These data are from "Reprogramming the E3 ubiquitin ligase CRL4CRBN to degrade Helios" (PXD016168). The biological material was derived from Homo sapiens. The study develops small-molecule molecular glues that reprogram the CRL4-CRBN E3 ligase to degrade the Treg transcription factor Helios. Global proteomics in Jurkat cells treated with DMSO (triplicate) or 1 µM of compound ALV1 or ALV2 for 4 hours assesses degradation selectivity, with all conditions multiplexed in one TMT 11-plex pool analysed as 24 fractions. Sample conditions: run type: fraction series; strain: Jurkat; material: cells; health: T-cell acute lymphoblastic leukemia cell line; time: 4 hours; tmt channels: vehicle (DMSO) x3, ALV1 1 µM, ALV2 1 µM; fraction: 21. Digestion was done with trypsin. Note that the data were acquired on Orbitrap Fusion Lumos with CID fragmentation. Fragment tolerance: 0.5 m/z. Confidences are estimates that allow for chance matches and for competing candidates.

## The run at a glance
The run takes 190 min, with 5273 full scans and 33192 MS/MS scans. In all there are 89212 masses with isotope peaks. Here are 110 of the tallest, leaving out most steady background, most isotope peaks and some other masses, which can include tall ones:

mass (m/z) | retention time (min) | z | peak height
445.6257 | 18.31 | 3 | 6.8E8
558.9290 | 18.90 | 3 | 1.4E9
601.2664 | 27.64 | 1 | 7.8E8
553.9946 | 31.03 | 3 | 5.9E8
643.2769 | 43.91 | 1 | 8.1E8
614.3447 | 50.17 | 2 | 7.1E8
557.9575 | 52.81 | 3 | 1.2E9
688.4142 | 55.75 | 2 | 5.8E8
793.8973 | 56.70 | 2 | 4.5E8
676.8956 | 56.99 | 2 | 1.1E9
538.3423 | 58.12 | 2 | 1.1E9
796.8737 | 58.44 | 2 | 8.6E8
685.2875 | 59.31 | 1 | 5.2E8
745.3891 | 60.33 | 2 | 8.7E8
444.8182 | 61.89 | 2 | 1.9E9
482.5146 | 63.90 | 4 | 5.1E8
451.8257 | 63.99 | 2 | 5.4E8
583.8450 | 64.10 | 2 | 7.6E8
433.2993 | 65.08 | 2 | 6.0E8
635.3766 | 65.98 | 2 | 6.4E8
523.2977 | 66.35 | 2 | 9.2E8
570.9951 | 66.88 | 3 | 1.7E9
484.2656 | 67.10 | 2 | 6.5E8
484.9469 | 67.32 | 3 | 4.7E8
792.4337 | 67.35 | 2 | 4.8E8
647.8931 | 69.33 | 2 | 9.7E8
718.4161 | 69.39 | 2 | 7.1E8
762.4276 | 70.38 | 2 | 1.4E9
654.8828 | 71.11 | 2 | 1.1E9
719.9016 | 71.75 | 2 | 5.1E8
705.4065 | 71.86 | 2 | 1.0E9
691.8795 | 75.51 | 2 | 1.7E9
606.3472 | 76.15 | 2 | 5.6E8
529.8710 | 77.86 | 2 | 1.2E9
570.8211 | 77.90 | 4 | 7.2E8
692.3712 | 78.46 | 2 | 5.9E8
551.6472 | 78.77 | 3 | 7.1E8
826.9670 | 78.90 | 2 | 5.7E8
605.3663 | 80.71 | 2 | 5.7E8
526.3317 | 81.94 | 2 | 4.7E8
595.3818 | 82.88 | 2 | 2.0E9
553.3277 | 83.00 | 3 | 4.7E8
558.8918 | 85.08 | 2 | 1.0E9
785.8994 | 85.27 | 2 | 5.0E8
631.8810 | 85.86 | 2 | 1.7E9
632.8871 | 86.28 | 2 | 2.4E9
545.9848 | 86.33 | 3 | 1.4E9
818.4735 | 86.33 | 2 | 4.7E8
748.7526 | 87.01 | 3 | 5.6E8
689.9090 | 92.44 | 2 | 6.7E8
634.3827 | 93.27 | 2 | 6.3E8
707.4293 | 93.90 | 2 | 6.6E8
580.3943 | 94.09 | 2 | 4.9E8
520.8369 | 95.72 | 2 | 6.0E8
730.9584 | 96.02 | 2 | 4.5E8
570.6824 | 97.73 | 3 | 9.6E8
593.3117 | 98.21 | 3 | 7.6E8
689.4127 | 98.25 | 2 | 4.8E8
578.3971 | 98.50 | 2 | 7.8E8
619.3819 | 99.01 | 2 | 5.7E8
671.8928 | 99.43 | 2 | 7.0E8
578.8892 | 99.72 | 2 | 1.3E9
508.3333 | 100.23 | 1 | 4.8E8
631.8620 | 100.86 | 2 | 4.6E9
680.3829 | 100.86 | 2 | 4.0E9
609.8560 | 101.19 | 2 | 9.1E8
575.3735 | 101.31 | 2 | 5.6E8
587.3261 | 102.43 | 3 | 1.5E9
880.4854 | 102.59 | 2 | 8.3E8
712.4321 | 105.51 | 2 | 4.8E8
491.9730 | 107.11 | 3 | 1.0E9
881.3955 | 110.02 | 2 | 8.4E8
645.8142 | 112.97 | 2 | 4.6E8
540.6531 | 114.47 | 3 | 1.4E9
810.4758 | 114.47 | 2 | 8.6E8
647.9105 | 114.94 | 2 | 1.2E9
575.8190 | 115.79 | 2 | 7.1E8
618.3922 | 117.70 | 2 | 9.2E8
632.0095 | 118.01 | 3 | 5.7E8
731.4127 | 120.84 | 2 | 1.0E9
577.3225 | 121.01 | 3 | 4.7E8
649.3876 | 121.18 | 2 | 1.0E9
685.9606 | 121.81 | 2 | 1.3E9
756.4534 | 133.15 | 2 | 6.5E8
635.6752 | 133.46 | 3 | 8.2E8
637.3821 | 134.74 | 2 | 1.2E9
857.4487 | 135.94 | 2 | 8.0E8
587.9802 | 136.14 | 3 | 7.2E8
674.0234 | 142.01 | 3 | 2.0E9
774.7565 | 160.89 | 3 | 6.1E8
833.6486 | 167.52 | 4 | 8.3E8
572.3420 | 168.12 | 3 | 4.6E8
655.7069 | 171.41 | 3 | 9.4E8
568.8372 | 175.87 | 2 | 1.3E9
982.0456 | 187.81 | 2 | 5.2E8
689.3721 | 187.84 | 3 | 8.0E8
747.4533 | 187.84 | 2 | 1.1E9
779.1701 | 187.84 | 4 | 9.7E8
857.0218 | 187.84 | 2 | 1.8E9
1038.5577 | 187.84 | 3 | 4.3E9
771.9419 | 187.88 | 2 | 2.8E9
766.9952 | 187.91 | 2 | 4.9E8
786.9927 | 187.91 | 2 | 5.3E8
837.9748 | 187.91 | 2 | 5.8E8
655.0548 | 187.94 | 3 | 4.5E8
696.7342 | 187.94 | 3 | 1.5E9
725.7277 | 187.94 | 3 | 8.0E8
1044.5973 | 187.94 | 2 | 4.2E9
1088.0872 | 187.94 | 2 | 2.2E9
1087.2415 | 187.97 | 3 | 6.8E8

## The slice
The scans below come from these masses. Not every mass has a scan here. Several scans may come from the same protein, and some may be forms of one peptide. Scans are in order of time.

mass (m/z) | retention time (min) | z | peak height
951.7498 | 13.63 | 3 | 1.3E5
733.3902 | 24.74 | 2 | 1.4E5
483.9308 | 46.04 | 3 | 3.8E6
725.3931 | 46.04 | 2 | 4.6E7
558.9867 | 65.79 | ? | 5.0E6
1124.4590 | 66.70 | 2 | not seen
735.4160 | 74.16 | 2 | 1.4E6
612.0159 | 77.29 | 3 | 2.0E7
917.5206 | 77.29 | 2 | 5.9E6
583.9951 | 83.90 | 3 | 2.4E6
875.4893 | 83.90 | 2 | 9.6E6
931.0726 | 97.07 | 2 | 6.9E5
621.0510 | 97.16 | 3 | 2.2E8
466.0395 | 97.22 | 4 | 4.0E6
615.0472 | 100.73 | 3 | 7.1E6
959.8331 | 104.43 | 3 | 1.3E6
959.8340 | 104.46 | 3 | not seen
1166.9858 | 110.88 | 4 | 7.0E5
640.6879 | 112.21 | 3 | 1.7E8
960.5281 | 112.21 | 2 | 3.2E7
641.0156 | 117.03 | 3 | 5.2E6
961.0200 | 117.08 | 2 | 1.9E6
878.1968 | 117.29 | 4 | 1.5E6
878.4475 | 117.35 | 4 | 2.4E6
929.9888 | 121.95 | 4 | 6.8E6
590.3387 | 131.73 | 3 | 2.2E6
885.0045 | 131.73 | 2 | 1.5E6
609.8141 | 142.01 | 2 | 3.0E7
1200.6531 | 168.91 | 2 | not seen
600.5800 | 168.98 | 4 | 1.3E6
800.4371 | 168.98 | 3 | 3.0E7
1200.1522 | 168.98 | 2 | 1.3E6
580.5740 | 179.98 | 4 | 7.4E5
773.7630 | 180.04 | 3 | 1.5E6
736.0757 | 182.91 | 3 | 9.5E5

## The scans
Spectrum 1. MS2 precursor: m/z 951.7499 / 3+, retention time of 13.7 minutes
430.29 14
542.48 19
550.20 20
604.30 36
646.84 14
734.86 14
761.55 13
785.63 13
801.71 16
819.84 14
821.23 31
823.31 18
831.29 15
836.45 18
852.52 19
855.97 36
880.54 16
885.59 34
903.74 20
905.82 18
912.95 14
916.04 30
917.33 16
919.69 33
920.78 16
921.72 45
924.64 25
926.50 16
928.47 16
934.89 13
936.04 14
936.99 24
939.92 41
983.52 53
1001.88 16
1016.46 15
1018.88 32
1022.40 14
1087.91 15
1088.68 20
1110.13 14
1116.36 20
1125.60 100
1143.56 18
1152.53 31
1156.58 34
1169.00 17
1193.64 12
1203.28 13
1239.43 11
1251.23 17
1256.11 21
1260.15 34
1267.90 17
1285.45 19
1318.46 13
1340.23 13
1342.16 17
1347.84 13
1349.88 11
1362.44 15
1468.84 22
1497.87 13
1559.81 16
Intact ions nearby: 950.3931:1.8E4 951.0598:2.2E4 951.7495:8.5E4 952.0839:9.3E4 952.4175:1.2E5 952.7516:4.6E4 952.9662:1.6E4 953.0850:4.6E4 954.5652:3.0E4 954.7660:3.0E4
Possible sequences:
#1 (+229.16)-LSSSPPSGSGGGGGASSSSHC(+57.02)SGESQC(+57.02)R - firm
Fragment annotation: 430.29 [b2], 550.20 [y4], 604.30 [b4 or y10 2+], 734.86 [y13 2+], 761.55 [y14-H2O 2+], 823.31 [y7], 855.97 [y17 2+], 885.59 [b7], 912.95 [y19 2+], 924.64 [b8-H2O], 936.04 [b20 2+], 983.52 [y8], 1125.60 [y24 2+], 1143.56 [b11 or b24-H2O 2+], 1152.53 [b24 2+], 1169.00 [y25 2+], 1251.23 [b26-H2O 2+], 1256.11 [y27 2+], 1260.15 [b26 2+], 1340.23 [b27 2+], 1468.84 [y13], 1559.81 [b17]

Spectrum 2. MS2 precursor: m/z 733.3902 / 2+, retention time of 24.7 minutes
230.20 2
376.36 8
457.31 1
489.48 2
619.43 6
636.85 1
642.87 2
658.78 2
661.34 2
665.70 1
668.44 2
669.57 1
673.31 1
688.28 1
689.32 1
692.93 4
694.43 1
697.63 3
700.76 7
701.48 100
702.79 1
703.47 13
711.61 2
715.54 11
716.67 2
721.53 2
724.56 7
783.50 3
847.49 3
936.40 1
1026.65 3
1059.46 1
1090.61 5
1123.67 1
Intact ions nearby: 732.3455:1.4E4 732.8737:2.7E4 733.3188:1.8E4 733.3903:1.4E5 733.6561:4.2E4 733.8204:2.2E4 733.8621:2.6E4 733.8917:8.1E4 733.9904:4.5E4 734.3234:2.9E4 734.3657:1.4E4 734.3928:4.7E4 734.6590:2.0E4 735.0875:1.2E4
Possible sequences:
#1 (+229.16)-LNQM(+15.99)DQDK(+229.16) - firm
Fragment annotation: 376.36 [y1], 619.43 [y3], 715.54 [b4-NH3], 716.67 [b4-NH3 isotope], 724.56 [p-H2O 2+], 847.49 [b5], 1090.61 [b7]

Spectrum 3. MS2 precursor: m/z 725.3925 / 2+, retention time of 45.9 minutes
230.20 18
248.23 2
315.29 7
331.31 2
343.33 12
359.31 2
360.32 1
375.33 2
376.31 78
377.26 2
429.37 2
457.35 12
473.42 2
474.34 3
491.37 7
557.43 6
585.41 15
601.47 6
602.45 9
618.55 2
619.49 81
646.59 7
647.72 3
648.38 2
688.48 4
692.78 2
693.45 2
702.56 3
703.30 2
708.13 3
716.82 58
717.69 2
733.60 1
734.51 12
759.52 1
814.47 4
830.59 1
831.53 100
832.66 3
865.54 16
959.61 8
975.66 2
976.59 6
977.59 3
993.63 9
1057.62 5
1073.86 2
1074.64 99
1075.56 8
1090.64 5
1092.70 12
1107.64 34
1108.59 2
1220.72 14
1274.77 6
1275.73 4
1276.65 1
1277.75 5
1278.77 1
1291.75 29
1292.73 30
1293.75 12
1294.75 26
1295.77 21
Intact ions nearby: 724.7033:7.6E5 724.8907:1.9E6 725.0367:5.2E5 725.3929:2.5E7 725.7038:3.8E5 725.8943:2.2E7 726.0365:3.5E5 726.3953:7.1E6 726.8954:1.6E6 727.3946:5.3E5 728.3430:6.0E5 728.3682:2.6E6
Compared with scan 2, this peptide measures about 16.00 Da lighter. The peaks in common include scan 2's y1 and y3. Shifted by that mass: that scan's b5 to 831.53, b7 to 1074.64.
Possible sequences:
#1 (+229.16)-LNQMDQDK(+229.16) - firm
Fragment annotation: 315.29 [a1], 343.33 [b1], 359.31 [y1-NH3], 376.31 [y1], 377.26 [y1 isotope], 429.37 [a2], 457.35 [b2], 474.34 [y2-NH3], 491.37 [y2], 557.43 [a3], 585.41 [b3], 601.47 [y3-H2O], 602.45 [y3-NH3], 619.49 [y3], 688.48 [a4], 716.82 [p-H2O 2+], 734.51 [y4], 814.47 [b5-NH3], 831.53 [b5], 832.66 [b5 isotope], 865.54 [y5], 959.61 [b6], 975.66 [y6-H2O], 976.59 [y6-NH3], 977.59 [y6-NH3 isotope], 993.63 [y6], 1057.62 [b7-NH3], 1074.64 [b7], 1075.56 [b7 isotope], 1090.64 [y7-NH3], 1107.64 [y7], 1108.59 [y7 isotope]

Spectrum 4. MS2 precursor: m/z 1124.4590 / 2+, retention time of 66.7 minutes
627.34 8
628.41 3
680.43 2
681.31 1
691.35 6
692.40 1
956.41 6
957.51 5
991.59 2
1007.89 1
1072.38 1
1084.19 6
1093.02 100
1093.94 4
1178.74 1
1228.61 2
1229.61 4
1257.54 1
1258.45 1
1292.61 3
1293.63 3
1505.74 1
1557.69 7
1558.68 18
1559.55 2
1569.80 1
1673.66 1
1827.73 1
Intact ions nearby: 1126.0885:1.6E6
Possible sequences:
#1 (+229.16)-QM(+15.99)ADGGWGEDFESC(+57.02)EER - good
Fragment annotation: 680.43 [y5], 681.31 [y5 isotope], 691.35 [b4], 692.40 [b4 isotope], 956.41 [y7], 1292.61 [b10], 1293.63 [b10 isotope], 1557.69 [y13]

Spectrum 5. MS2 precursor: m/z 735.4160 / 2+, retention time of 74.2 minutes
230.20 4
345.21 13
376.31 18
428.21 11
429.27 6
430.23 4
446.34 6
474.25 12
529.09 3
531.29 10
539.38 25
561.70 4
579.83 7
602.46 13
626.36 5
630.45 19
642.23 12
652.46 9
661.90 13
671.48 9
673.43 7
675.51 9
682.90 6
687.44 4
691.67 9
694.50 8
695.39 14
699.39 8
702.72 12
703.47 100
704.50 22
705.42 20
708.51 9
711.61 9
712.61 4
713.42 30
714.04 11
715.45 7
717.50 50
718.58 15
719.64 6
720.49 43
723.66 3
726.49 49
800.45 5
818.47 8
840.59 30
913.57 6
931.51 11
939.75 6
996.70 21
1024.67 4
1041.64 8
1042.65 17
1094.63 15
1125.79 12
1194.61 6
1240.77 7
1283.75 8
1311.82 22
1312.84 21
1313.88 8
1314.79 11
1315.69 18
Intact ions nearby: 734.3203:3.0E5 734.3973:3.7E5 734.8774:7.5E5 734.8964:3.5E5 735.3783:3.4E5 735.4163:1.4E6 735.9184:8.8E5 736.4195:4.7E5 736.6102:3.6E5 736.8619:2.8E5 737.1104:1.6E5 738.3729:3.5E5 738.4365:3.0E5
Possible sequences:
#1 (+229.16)-DEGVTSLYK(+229.16) - firm
Fragment annotation: 345.21 [b1], 376.31 [y1], 446.34 [a2], 474.25 [b2], 531.29 [b3], 539.38 [y2], 630.45 [b4], 652.46 [y3], 703.47 [a5], 713.42 [b5-H2O], 726.49 [p-H2O 2+], 800.45 [b6-H2O], 818.47 [b6], 840.59 [y5], 913.57 [b7-H2O], 931.51 [b7], 939.75 [y6], 996.70 [y7], 1094.63 [b8], 1125.79 [y8]

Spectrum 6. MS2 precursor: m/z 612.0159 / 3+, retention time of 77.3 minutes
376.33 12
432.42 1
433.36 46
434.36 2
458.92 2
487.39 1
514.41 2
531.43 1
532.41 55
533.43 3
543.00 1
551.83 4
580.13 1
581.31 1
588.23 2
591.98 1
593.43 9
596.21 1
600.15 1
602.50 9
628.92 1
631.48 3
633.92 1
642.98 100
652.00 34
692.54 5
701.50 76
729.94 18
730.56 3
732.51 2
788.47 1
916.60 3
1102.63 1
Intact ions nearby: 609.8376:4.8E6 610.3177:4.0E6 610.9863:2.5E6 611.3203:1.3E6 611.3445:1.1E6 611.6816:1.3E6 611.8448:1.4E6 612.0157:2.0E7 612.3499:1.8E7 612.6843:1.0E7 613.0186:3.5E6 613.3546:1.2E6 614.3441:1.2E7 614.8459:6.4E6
Possible sequences:
#1 (+229.16)-AASTDLGAGETVVGK(+229.16) - firm
Fragment annotation: 376.33 [y1], 433.36 [y2], 434.36 [y2 isotope], 458.92 [b8 2+], 514.41 [y3-H2O], 532.41 [y3], 533.43 [y3 isotope], 551.83 [b10 2+], 593.43 [b11-H2O 2+], 602.50 [b11 2+], 631.48 [y4], 642.98 [b12-H2O 2+], 652.00 [b12 2+], 692.54 [b13-H2O 2+], 701.50 [b13 2+], 729.94 [b14 2+], 788.47 [b6], 916.60 [b8], 1102.63 [b10]

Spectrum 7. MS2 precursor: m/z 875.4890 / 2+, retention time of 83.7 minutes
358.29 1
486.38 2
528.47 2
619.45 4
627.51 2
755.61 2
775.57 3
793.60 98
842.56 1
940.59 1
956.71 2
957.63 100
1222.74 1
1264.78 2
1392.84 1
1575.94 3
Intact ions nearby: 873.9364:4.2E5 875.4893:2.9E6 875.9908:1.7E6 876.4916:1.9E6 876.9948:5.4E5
Possible sequences:
#1 (+229.16)-QGIVQSDPPIPVDR - firm
Fragment annotation: 358.29 [b1], 486.38 [y4], 528.47 [b3], 627.51 [b4], 755.61 [b5], 775.57 [y7-H2O], 793.60 [y7], 842.56 [b6], 940.59 [b7-NH3], 957.63 [b7], 1222.74 [y11], 1264.78 [b10], 1392.84 [y13], 1575.94 [b13]

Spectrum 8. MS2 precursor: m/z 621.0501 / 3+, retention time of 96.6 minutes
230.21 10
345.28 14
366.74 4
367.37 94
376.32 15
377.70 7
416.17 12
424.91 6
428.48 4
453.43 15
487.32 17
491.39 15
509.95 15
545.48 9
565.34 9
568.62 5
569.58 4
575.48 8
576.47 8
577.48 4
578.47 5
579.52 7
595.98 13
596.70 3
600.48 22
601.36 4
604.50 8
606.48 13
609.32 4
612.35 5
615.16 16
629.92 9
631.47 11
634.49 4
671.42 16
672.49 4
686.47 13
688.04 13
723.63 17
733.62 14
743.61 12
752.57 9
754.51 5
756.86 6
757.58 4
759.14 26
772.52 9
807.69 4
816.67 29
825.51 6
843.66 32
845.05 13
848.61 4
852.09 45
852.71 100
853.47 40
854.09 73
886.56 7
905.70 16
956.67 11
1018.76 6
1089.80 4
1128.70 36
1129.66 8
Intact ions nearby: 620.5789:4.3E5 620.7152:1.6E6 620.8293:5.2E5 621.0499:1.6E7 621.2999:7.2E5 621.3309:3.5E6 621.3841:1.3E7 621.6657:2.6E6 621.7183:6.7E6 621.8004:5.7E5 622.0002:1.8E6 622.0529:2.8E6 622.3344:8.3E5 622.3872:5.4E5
Possible sequences:
#1 (+229.16)-DAALATALGDK(+229.16)K(+229.16) - firm
Fragment annotation: 345.28 [b1], 367.37 [y2 2+], 376.32 [y1], 424.91 [y3 2+], 487.32 [b3], 509.95 [y5 2+], 545.48 [y6 2+], 595.98 [y7 2+], 600.48 [b4], 601.36 [b4 isotope], 615.16 [p-H2O 3+], 631.47 [y8 2+], 671.42 [b5], 672.49 [b5 isotope], 688.04 [y9 2+], 723.63 [y10 2+], 733.62 [y2], 743.61 [b11 2+], 754.51 [b6-H2O], 759.14 [y11 2+], 772.52 [b6], 825.51 [b7-H2O], 843.66 [b7], 848.61 [y3], 905.70 [y4], 956.67 [b8], 1018.76 [y5], 1089.80 [y6], 1128.70 [b10], 1129.66 [b10 isotope]

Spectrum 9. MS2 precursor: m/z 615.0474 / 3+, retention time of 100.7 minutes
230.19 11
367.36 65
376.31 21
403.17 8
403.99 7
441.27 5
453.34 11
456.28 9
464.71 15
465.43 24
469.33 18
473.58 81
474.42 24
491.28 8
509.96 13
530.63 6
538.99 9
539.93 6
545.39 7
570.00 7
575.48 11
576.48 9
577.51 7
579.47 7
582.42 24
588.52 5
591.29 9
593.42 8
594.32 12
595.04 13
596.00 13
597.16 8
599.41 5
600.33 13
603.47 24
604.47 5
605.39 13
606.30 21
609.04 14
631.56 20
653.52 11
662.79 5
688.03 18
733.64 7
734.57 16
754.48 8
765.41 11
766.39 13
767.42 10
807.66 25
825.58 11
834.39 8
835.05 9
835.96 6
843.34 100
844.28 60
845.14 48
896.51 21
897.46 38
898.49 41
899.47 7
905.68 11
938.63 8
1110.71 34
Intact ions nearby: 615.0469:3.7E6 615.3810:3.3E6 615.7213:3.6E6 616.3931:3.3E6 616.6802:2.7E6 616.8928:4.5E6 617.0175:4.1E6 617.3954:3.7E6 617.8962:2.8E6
Compared with scan 8, the neutral mass is about 18.01 Da lighter. Shared peaks include that scan's y1, y2, y2 2+, y4, y5 2+, y6 2+, y8 2+ and y9 2+. Moved by the same mass: scan 8's b3 to 469.33, b4 to 582.42, b5 to 653.52, b6 to 754.48, b7 to 825.58.
Possible sequences:
#1 (+229.16)-D(-18.01)AALATALGDK(+229.16)K(+229.16) - good
Fragment annotation: 367.36 [y2 2+], 376.31 [y1], 441.27 [a3], 469.33 [b3], 509.96 [y5 2+], 545.39 [y6 2+], 582.42 [b4], 631.56 [y8 2+], 653.52 [b5], 688.03 [y9 2+], 733.64 [y2], 734.57 [b11 2+], 754.48 [b6], 825.58 [b7], 905.68 [y4], 938.63 [b8], 1110.71 [b10]

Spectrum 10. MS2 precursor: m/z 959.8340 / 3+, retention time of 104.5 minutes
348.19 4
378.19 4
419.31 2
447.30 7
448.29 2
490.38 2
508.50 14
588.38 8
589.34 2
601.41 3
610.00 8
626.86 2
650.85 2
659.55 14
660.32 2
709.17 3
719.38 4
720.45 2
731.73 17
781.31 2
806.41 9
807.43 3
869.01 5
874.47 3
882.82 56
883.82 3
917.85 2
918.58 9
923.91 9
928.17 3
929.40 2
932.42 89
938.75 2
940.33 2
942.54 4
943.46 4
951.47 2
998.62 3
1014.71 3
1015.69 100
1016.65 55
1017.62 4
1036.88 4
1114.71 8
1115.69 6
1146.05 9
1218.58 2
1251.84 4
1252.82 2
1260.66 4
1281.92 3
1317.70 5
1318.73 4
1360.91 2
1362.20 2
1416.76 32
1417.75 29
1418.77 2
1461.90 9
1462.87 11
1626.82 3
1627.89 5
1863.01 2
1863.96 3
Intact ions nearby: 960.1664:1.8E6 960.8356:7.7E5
Possible sequences:
#1 (+229.16)-ENDMSPSNNVVPIHVPPTTENK(+229.16) - firm
Fragment annotation: 490.38 [y2], 508.50 [y7 2+], 588.38 [b3], 589.34 [b3 isotope], 601.41 [y3-H2O], 709.17 [b11 2+], 719.38 [b4], 731.73 [y11 2+], 781.31 [y12 2+], 806.41 [b5], 807.43 [b5 isotope], 882.82 [b14 2+], 918.58 [y6], 923.91 [b15-NH3 2+], 932.42 [b15 2+], 998.62 [y7-NH3], 1015.69 [y7], 1016.65 [y7 isotope], 1036.88 [y17 2+], 1114.71 [y8], 1115.69 [y8 isotope], 1146.05 [y19 2+], 1218.58 [b9], 1317.70 [b10], 1318.73 [b10 isotope], 1416.76 [b11], 1417.75 [b11 isotope], 1461.90 [y11], 1626.82 [b13], 1863.01 [b15]

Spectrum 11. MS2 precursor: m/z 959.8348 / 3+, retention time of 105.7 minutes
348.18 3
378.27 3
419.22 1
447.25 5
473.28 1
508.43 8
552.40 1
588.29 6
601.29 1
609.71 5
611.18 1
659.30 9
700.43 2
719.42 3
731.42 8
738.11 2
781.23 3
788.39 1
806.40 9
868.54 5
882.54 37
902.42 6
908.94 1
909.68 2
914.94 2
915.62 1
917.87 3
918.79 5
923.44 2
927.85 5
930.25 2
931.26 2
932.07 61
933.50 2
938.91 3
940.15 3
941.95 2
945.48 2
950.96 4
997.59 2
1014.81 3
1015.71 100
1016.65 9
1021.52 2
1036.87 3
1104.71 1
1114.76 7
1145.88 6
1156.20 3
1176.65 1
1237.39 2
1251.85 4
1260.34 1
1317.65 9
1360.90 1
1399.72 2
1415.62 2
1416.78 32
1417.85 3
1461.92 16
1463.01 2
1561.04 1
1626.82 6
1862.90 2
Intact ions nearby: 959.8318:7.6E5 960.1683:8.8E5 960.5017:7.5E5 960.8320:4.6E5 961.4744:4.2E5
Same precursor as scan 10. Recurring here: scan 10's y7, y7 2+, y8, y11, y11 2+, y12 2+, y17 2+ and y19 2+.
Possible sequences:
#1 (+229.16)-ENDMSPSNNVVPIHVPPTTENK(+229.16) - firm
Fragment annotation: 508.43 [y7 2+], 588.29 [b3], 659.30 [y16 3+], 719.42 [b4], 731.42 [y11 2+], 781.23 [y12 2+], 806.40 [b5], 882.54 [b14 2+], 918.79 [y6], 932.07 [b15 2+], 1015.71 [y7], 1016.65 [y7 isotope], 1036.87 [y17 2+], 1114.76 [y8], 1145.88 [y19 2+], 1317.65 [b10], 1416.78 [b11], 1417.85 [b11 isotope], 1461.92 [y11], 1463.01 [y11 isotope], 1561.04 [y12], 1626.82 [b13], 1862.90 [b15]

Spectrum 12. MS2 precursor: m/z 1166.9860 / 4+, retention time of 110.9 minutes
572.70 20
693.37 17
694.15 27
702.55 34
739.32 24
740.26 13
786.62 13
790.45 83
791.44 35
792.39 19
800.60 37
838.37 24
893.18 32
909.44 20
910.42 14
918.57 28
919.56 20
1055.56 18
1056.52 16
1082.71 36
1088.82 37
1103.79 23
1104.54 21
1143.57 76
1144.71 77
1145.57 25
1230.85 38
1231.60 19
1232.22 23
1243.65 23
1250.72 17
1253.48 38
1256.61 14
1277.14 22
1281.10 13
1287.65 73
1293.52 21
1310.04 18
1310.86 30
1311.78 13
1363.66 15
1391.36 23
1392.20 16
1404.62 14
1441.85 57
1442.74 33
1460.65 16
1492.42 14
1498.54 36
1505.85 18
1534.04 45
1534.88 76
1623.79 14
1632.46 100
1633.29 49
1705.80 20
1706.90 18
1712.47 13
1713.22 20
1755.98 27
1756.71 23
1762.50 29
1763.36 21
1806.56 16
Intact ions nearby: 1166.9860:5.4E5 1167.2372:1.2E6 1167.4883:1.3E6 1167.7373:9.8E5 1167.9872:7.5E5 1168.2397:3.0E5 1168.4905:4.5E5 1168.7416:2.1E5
Possible sequences:
#1 (+229.16)-DIGC(+57.02)DQHTSC(+57.02)PVGQTC(+57.02)C(+57.02)PSLGGSWAC(+57.02)C(+57.02)QLPHAVC(+57.02)C(+57.02)EDR - good
Fragment annotation: 702.55 [b10 2+], 739.32 [y5], 740.26 [y5 isotope], 790.45 [b5], 791.44 [b5 isotope], 800.60 [b12 2+], 838.37 [y6], 893.18 [b14 2+], 909.44 [y7], 910.42 [y7 isotope], 918.57 [b6], 919.56 [b6 isotope], 1055.56 [b7], 1103.79 [b17 2+], 1143.57 [y9], 1230.85 [y21 2+], 1243.65 [b9], 1256.61 [y10], 1310.86 [y22 2+], 1534.04 [y26 2+]

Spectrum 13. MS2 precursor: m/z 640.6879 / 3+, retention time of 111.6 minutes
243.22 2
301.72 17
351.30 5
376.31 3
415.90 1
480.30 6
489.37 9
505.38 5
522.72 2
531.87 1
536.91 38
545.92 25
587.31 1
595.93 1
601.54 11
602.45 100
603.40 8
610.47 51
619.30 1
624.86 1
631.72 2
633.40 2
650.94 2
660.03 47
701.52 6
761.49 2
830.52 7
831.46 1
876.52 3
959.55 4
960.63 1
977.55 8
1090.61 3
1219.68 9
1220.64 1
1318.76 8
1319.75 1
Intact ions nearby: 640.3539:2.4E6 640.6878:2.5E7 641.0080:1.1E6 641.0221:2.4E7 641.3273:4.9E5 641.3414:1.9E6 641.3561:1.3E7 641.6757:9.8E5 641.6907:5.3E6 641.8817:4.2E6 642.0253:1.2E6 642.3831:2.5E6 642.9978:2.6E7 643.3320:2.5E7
Possible sequences:
#1 (+229.16)-FGAQQDTIEVPEK(+229.16) - firm
Fragment annotation: 301.72 [y3 2+], 351.30 [y4 2+], 376.31 [y1], 480.30 [b7-H2O 2+], 489.37 [b7 2+], 522.72 [y7 2+], 536.91 [b8-H2O 2+], 545.92 [b8 2+], 601.54 [b9-H2O 2+], 602.45 [y3], 603.40 [y3 isotope], 610.47 [b9 2+], 633.40 [b4], 660.03 [b10 2+], 701.52 [y4], 761.49 [b5], 830.52 [y5], 831.46 [y5 isotope], 876.52 [b6], 959.55 [b7-H2O], 960.63 [b7-H2O isotope], 977.55 [b7], 1090.61 [b8], 1219.68 [b9], 1220.64 [b9 isotope], 1318.76 [b10], 1319.75 [b10 isotope]

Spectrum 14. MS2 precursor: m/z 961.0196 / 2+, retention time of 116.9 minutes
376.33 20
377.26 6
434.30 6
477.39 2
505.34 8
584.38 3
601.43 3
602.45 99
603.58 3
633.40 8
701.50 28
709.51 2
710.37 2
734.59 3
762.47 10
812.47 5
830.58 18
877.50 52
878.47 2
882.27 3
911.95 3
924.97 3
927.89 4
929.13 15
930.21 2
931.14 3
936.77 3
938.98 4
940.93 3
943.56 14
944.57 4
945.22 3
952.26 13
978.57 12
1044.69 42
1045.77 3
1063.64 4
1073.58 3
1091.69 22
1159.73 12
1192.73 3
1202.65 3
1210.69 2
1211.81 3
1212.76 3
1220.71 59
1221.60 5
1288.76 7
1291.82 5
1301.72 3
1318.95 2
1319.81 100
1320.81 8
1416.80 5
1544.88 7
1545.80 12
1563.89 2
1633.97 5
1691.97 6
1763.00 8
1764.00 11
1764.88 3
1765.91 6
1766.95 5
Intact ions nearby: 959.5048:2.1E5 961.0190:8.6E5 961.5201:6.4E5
Against scan 13, the neutral mass is about 0.98 Da heavier. Recurring here: scan 13's b4, y1, y3, y4 and y5.
Possible sequences:
#1 (+229.16)-FGAQQ(+0.98)DTIEVPEK(+229.16) - firm
Fragment annotation: 376.33 [y1], 434.30 [b2], 477.39 [a3], 505.34 [y2 or b3], 584.38 [y3-H2O], 602.45 [y3], 603.58 [y3 isotope], 633.40 [b4], 701.50 [y4], 734.59 [a5], 762.47 [b5], 812.47 [y5-H2O], 830.58 [y5], 877.50 [b6], 878.47 [b6 isotope], 943.56 [y6], 944.57 [y6 isotope], 952.26 [p-H2O 2+], 978.57 [b7], 1044.69 [y7], 1045.77 [y7 isotope], 1063.64 [a8], 1073.58 [b8-H2O], 1091.69 [b8], 1159.73 [y8], 1192.73 [a9], 1202.65 [b9-H2O], 1220.71 [b9], 1221.60 [b9 isotope], 1288.76 [y9], 1291.82 [a10], 1301.72 [b10-H2O], 1319.81 [b10], 1320.81 [b10 isotope], 1544.88 [y12], 1545.80 [b12]

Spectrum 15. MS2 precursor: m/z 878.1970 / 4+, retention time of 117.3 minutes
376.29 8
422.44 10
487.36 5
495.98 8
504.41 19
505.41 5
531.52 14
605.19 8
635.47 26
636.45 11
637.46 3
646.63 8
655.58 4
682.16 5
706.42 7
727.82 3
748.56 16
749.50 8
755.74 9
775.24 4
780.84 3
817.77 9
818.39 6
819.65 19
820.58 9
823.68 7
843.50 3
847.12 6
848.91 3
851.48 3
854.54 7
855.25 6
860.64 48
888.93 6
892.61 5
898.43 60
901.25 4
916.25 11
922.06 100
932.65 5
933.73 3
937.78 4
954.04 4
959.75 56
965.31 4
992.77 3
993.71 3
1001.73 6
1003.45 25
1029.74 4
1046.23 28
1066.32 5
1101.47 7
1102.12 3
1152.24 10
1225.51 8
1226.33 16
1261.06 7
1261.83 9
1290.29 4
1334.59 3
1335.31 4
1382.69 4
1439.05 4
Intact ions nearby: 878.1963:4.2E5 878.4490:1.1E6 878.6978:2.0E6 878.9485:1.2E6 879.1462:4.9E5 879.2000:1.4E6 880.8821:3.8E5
Possible sequences:
#1 (+229.16)-SSSGSAHFAFTAEQYQQHQQQLALMQK(+229.16) - firm
Fragment annotation: 376.29 [y1 or a2], 422.44 [b7 2+], 487.36 [y2-NH3], 495.98 [b8 2+], 504.41 [y2], 505.41 [y2 isotope], 531.52 [b9 2+], 635.47 [y3], 636.45 [y3 isotope], 655.58 [b11 2+], 706.42 [b6], 748.56 [y4], 749.50 [y4 isotope], 755.74 [b13 2+], 817.77 [b20 3+], 819.65 [y5 or b14 2+], 843.50 [b7], 901.25 [b15 2+], 932.65 [y6], 933.73 [y6 isotope], 1225.51 [y18 2+ or b20 2+]

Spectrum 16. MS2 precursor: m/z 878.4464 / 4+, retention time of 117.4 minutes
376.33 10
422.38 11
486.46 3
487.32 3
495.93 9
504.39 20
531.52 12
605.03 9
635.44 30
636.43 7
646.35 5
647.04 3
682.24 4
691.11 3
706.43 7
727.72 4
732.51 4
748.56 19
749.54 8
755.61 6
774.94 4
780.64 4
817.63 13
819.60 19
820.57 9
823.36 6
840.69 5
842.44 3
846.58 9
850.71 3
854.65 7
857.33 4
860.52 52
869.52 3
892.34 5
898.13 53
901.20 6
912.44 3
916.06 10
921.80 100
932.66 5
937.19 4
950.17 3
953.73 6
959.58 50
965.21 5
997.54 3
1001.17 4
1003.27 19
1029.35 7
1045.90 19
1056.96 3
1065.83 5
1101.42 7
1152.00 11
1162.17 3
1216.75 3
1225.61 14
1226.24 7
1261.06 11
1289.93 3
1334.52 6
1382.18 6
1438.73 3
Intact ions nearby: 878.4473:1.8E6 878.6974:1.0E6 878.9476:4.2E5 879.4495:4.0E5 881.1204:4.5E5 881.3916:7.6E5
Possible sequences:
#1 (+229.16)-SSSGSAHFAFTAEQ(+0.98)YQQHQQQLALMQK(+229.16) - speculative
#2 (+229.16)-SSSGSAHFAFTAEQYQ(+0.98)QHQQQLALMQK(+229.16) - speculative
#3 (+229.16)-SSSGSAHFAFTAEQYQQ(+0.98)HQQQLALMQK(+229.16) - speculative
#4 (+229.16)-SSSGSAHFAFTAEQYQQHQ(+0.98)QQLALMQK(+229.16) - speculative
These differ only in where the modification sits.
Fragment annotation under the best match: 376.33 [y1], 422.38 [b7 2+], 486.46 [y2-H2O], 495.93 [b8 2+], 504.39 [y2], 531.52 [b9 2+], 605.03 [b10 2+], 635.44 [y3 or b5], 706.43 [b6], 748.56 [y4], 749.54 [y4 isotope], 755.61 [b13 2+], 817.63 [y18 3+], 819.60 [y5], 820.57 [y5 isotope], 860.52 [b21 3+], 898.13 [b22 3+], 921.80 [b23 3+], 932.66 [y6], 937.19 [y13 2+], 959.58 [y22 3+ or b24 3+], 1003.27 [b25 3+], 1045.90 [b26 3+], 1152.00 [y17 2+], 1162.17 [b19 2+], 1225.61 [y18 2+], 1261.06 [y19 2+], 1382.18 [b23 2+]

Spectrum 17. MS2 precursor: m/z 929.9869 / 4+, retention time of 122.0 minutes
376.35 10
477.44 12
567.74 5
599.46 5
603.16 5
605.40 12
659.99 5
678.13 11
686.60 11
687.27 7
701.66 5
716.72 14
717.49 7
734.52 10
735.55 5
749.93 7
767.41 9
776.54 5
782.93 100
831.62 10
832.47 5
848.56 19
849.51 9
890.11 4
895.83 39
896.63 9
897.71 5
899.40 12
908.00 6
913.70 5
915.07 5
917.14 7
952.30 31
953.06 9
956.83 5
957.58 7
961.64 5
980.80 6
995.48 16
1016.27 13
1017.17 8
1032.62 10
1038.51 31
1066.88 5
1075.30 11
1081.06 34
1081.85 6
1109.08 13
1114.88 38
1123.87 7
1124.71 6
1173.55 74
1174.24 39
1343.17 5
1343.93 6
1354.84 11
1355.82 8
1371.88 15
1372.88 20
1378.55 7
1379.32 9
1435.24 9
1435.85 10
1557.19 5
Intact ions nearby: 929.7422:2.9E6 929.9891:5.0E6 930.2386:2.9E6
Possible sequences: none found

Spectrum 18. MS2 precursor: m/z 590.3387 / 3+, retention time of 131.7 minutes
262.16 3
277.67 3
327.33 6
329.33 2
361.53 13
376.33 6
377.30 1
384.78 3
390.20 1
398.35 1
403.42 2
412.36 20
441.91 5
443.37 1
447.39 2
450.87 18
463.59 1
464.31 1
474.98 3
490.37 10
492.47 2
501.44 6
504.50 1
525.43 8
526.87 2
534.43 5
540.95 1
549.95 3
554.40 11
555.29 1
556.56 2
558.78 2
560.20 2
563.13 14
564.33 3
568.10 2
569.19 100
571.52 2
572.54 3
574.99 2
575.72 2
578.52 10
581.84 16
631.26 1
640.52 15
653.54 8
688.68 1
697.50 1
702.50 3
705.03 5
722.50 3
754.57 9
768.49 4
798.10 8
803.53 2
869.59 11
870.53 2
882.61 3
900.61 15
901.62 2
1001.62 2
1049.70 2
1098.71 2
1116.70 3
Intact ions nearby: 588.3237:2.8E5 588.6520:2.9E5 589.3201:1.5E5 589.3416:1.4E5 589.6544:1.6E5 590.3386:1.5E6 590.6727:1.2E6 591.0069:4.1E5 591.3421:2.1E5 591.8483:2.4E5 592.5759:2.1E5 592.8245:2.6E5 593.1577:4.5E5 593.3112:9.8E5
Possible sequences:
#1 (+229.16)-VPQVS(+27.99)TPTLVEVSR - good
Fragment annotation: 262.16 [y2], 441.91 [y8-H2O 2+], 450.87 [y8 2+], 474.98 [b7-H2O 2+], 490.37 [y4], 501.44 [y9 2+], 525.43 [b8-H2O 2+], 534.43 [b8 2+], 549.95 [y10-H2O 2+], 554.40 [b3], 555.29 [b3 isotope], 581.84 [b9-H2O 2+], 640.52 [b10 2+], 653.54 [b4], 702.50 [y6], 705.03 [b11 2+], 754.57 [b12 2+], 768.49 [b5], 798.10 [b13 2+], 803.53 [y7], 869.59 [b6], 870.53 [b6 isotope], 882.61 [y8-H2O], 900.61 [y8], 901.62 [y8 isotope], 1001.62 [y9], 1116.70 [y10]

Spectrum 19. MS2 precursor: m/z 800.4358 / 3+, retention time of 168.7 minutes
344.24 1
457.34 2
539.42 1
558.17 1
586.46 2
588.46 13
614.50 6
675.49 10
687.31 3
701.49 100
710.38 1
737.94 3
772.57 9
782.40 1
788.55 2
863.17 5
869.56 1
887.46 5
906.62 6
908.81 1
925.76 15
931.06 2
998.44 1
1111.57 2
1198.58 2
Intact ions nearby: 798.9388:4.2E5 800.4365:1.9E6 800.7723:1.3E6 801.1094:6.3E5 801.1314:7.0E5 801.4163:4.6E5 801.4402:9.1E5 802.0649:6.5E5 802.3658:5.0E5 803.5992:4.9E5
Possible sequences:
#1 (+229.16)-SALLPTIPDTEDEISPDK(+229.16) - good
Fragment annotation: 586.46 [a4], 588.46 [y3], 614.50 [b4], 675.49 [y4], 737.94 [y11 2+], 788.55 [y5], 863.17 [b14 2+], 906.62 [b15 2+], 925.76 [b7]

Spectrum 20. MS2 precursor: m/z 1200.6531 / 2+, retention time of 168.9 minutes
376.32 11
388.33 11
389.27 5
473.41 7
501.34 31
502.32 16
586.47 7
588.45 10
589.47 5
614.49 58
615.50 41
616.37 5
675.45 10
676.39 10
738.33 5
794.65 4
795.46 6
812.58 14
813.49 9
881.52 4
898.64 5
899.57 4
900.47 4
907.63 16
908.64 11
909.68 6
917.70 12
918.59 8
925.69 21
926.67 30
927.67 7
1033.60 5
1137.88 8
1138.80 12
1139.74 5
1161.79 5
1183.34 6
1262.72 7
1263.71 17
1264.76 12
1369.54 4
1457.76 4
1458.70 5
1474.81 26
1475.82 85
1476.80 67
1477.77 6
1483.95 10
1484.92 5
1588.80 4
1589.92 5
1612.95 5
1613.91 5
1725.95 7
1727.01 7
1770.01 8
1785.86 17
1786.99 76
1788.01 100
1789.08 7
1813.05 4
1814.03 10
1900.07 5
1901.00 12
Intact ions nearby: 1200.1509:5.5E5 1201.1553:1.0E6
Possible sequences:
#1 (+229.16)-SALLPTIPDTEDEISPDK(+229.16) via the M+1 peak - firm
Fragment annotation: 376.32 [y1], 388.33 [b2], 501.34 [b3], 586.47 [a4], 588.45 [y3], 589.47 [y3 isotope], 614.49 [b4], 675.45 [y4], 812.58 [b6], 813.49 [b6 isotope], 907.63 [b7-H2O], 908.64 [b7-H2O isotope], 917.70 [y6], 918.59 [y6 isotope], 925.69 [b7], 1137.88 [b9], 1161.79 [y8], 1262.72 [y9], 1457.76 [y11-NH3], 1474.81 [y11], 1785.86 [y14]

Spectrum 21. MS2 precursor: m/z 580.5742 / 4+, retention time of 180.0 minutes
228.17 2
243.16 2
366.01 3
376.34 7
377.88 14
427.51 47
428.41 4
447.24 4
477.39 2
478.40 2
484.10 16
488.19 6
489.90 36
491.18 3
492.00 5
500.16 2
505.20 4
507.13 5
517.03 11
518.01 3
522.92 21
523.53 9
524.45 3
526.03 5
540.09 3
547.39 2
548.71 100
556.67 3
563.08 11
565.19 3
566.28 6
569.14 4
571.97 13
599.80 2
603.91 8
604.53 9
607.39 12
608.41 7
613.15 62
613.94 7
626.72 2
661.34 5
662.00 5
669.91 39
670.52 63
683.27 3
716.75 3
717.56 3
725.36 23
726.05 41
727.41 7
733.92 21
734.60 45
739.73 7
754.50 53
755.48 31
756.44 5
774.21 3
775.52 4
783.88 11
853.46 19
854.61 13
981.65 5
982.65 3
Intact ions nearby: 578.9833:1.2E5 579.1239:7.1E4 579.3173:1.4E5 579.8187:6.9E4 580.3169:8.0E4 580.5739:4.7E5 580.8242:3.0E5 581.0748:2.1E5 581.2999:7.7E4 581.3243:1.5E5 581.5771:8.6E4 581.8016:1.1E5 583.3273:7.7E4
Possible sequences:
#1 (+229.16)-MVFFVQNEPPHQIFK(+229.16) - firm
Fragment annotation: 376.34 [y1], 377.88 [b4 2+], 427.51 [b5 2+], 489.90 [y10 3+], 522.92 [y11 3+], 523.53 [y2], 524.45 [y2 isotope], 548.71 [y7 2+ or b7 2+], 571.97 [y12 3+], 603.91 [b8-H2O 2+ or y8-H2O 2+], 607.39 [b3], 613.15 [y8 2+ or b8 2+], 669.91 [y9 2+], 725.36 [y10-H2O 2+ or y10-NH3 2+], 733.92 [y10 2+], 754.50 [b4], 755.48 [b4 isotope], 783.88 [y11 2+], 853.46 [b5], 854.61 [b5 isotope]

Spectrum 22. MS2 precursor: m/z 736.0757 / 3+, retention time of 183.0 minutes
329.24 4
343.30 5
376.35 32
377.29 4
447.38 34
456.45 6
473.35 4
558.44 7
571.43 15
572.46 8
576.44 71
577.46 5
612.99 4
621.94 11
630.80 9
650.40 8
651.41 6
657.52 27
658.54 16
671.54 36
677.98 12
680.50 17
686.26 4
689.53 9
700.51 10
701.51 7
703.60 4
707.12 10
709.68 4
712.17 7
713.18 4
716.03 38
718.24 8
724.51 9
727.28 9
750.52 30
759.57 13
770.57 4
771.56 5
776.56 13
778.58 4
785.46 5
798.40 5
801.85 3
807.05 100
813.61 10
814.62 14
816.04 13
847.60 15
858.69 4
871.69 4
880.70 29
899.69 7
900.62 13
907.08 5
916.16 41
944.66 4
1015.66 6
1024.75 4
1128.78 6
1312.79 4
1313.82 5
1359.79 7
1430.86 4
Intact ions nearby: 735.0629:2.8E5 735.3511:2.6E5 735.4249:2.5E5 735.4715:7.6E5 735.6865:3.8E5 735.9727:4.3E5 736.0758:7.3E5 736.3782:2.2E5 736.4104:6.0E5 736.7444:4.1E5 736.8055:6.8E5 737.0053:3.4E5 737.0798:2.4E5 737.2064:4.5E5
Possible sequences:
#1 (+229.16)-LWSTNLDNSVASIEAK(+229.16) - firm
Fragment annotation: 343.30 [b1], 376.35 [y1], 377.29 [y1 isotope], 447.38 [y2], 558.44 [y3-H2O], 576.44 [y3], 577.46 [y3 isotope], 621.94 [b9-H2O 2+], 630.80 [b9 2+], 671.54 [b10-H2O 2+ or y4-H2O], 680.50 [b10 2+], 689.53 [y4], 700.51 [b4-NH3], 707.12 [b11-H2O 2+], 716.03 [b11 2+], 750.52 [b12-H2O 2+], 759.57 [b12 2+], 776.56 [y5], 807.05 [b13-H2O 2+], 813.61 [b5-H2O], 816.04 [b13 2+], 847.60 [y6], 871.69 [b14-H2O 2+], 880.70 [b14 2+], 907.08 [b15-H2O 2+], 916.16 [b15 2+], 944.66 [b6], 1015.66 [y8-H2O], 1359.79 [b10], 1430.86 [b11]

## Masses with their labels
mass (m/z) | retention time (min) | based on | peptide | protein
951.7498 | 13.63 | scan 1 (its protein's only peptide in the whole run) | (+229.16)-LSSSPPSGSGGGGGASSSSHC(+57.02)SGESQC(+57.02)R | AMMECR1 (rests on one peptide)
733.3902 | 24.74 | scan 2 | (+229.16)-LNQM(+15.99)DQDK(+229.16) | MCM2
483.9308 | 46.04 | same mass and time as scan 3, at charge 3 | (+229.16)-LNQMDQDK(+229.16) | MCM2
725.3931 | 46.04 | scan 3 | (+229.16)-LNQMDQDK(+229.16) | MCM2
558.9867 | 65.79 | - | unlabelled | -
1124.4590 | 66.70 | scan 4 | (+229.16)-QM(+15.99)ADGGWGEDFESC(+57.02)EER | LSS
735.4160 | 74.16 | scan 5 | (+229.16)-DEGVTSLYK(+229.16) | SLC25A20
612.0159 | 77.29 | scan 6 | (+229.16)-AASTDLGAGETVVGK(+229.16) | R3HDM1
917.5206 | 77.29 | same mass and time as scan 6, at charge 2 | (+229.16)-AASTDLGAGETVVGK(+229.16) | R3HDM1
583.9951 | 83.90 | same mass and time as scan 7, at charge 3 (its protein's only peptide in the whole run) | (+229.16)-QGIVQSDPPIPVDR | GGA3 (rests on one peptide)
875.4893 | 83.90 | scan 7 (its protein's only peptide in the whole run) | (+229.16)-QGIVQSDPPIPVDR | GGA3 (rests on one peptide)
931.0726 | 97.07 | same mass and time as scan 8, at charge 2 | (+229.16)-DAALATALGDK(+229.16)K(+229.16) | LMNB1
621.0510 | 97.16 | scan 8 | (+229.16)-DAALATALGDK(+229.16)K(+229.16) | LMNB1
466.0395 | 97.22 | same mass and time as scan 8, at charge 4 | (+229.16)-DAALATALGDK(+229.16)K(+229.16) | LMNB1
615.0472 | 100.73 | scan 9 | (+229.16)-D(-18.01)AALATALGDK(+229.16)K(+229.16) | LMNB1
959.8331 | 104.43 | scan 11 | (+229.16)-ENDMSPSNNVVPIHVPPTTENK(+229.16) | RAB11A
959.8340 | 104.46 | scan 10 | (+229.16)-ENDMSPSNNVVPIHVPPTTENK(+229.16) | RAB11A
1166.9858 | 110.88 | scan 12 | (+229.16)-DIGC(+57.02)DQHTSC(+57.02)PVGQTC(+57.02)C(+57.02)PSLGGSWAC(+57.02)C(+57.02)QLPHAVC(+57.02)C(+57.02)EDR | GRN
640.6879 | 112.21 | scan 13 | (+229.16)-FGAQQDTIEVPEK(+229.16) | MCM2
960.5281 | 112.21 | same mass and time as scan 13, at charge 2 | (+229.16)-FGAQQDTIEVPEK(+229.16) | MCM2
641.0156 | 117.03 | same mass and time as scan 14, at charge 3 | (+229.16)-FGAQQ(+0.98)DTIEVPEK(+229.16) | MCM2
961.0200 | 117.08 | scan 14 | (+229.16)-FGAQQ(+0.98)DTIEVPEK(+229.16) | MCM2
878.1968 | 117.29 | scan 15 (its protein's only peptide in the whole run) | (+229.16)-SSSGSAHFAFTAEQYQQHQQQLALMQK(+229.16) | EPC1 (rests on one peptide)
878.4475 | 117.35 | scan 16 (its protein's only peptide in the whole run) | (+229.16)-SSSGSAHFAFTAEQ(+0.98)YQQHQQQLALMQK(+229.16) (site uncertain) | EPC1 (rests on one peptide)
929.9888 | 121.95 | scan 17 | unlabelled | -
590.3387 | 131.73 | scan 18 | (+229.16)-VPQVS(+27.99)TPTLVEVSR | ALB of Bos taurus, a contaminant
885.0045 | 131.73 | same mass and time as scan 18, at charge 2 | (+229.16)-VPQVS(+27.99)TPTLVEVSR | ALB of Bos taurus, a contaminant
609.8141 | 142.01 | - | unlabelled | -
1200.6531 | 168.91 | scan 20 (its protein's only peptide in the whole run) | (+229.16)-SALLPTIPDTEDEISPDK(+229.16) via the M+1 peak | CRBN (rests on one peptide)
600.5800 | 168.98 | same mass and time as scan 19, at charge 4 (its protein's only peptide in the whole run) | (+229.16)-SALLPTIPDTEDEISPDK(+229.16) | CRBN (rests on one peptide)
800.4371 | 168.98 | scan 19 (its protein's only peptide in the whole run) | (+229.16)-SALLPTIPDTEDEISPDK(+229.16) | CRBN (rests on one peptide)
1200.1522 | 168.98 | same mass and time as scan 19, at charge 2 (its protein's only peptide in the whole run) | (+229.16)-SALLPTIPDTEDEISPDK(+229.16) | CRBN (rests on one peptide)
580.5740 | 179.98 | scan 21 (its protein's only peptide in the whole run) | (+229.16)-MVFFVQNEPPHQIFK(+229.16) | KIAA0319L (rests on one peptide)
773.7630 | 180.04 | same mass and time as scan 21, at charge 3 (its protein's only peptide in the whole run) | (+229.16)-MVFFVQNEPPHQIFK(+229.16) | KIAA0319L (rests on one peptide)
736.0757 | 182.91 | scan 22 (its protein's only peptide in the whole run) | (+229.16)-LWSTNLDNSVASIEAK(+229.16) | COP1 (rests on one peptide)

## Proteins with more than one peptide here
- Scans 2, 3, 13 and 14: 2 peptides of DNA replication licensing factor MCM2 (MCM2, P49736). These scans cover residues 735-742 and 851-863 of its 904 residues.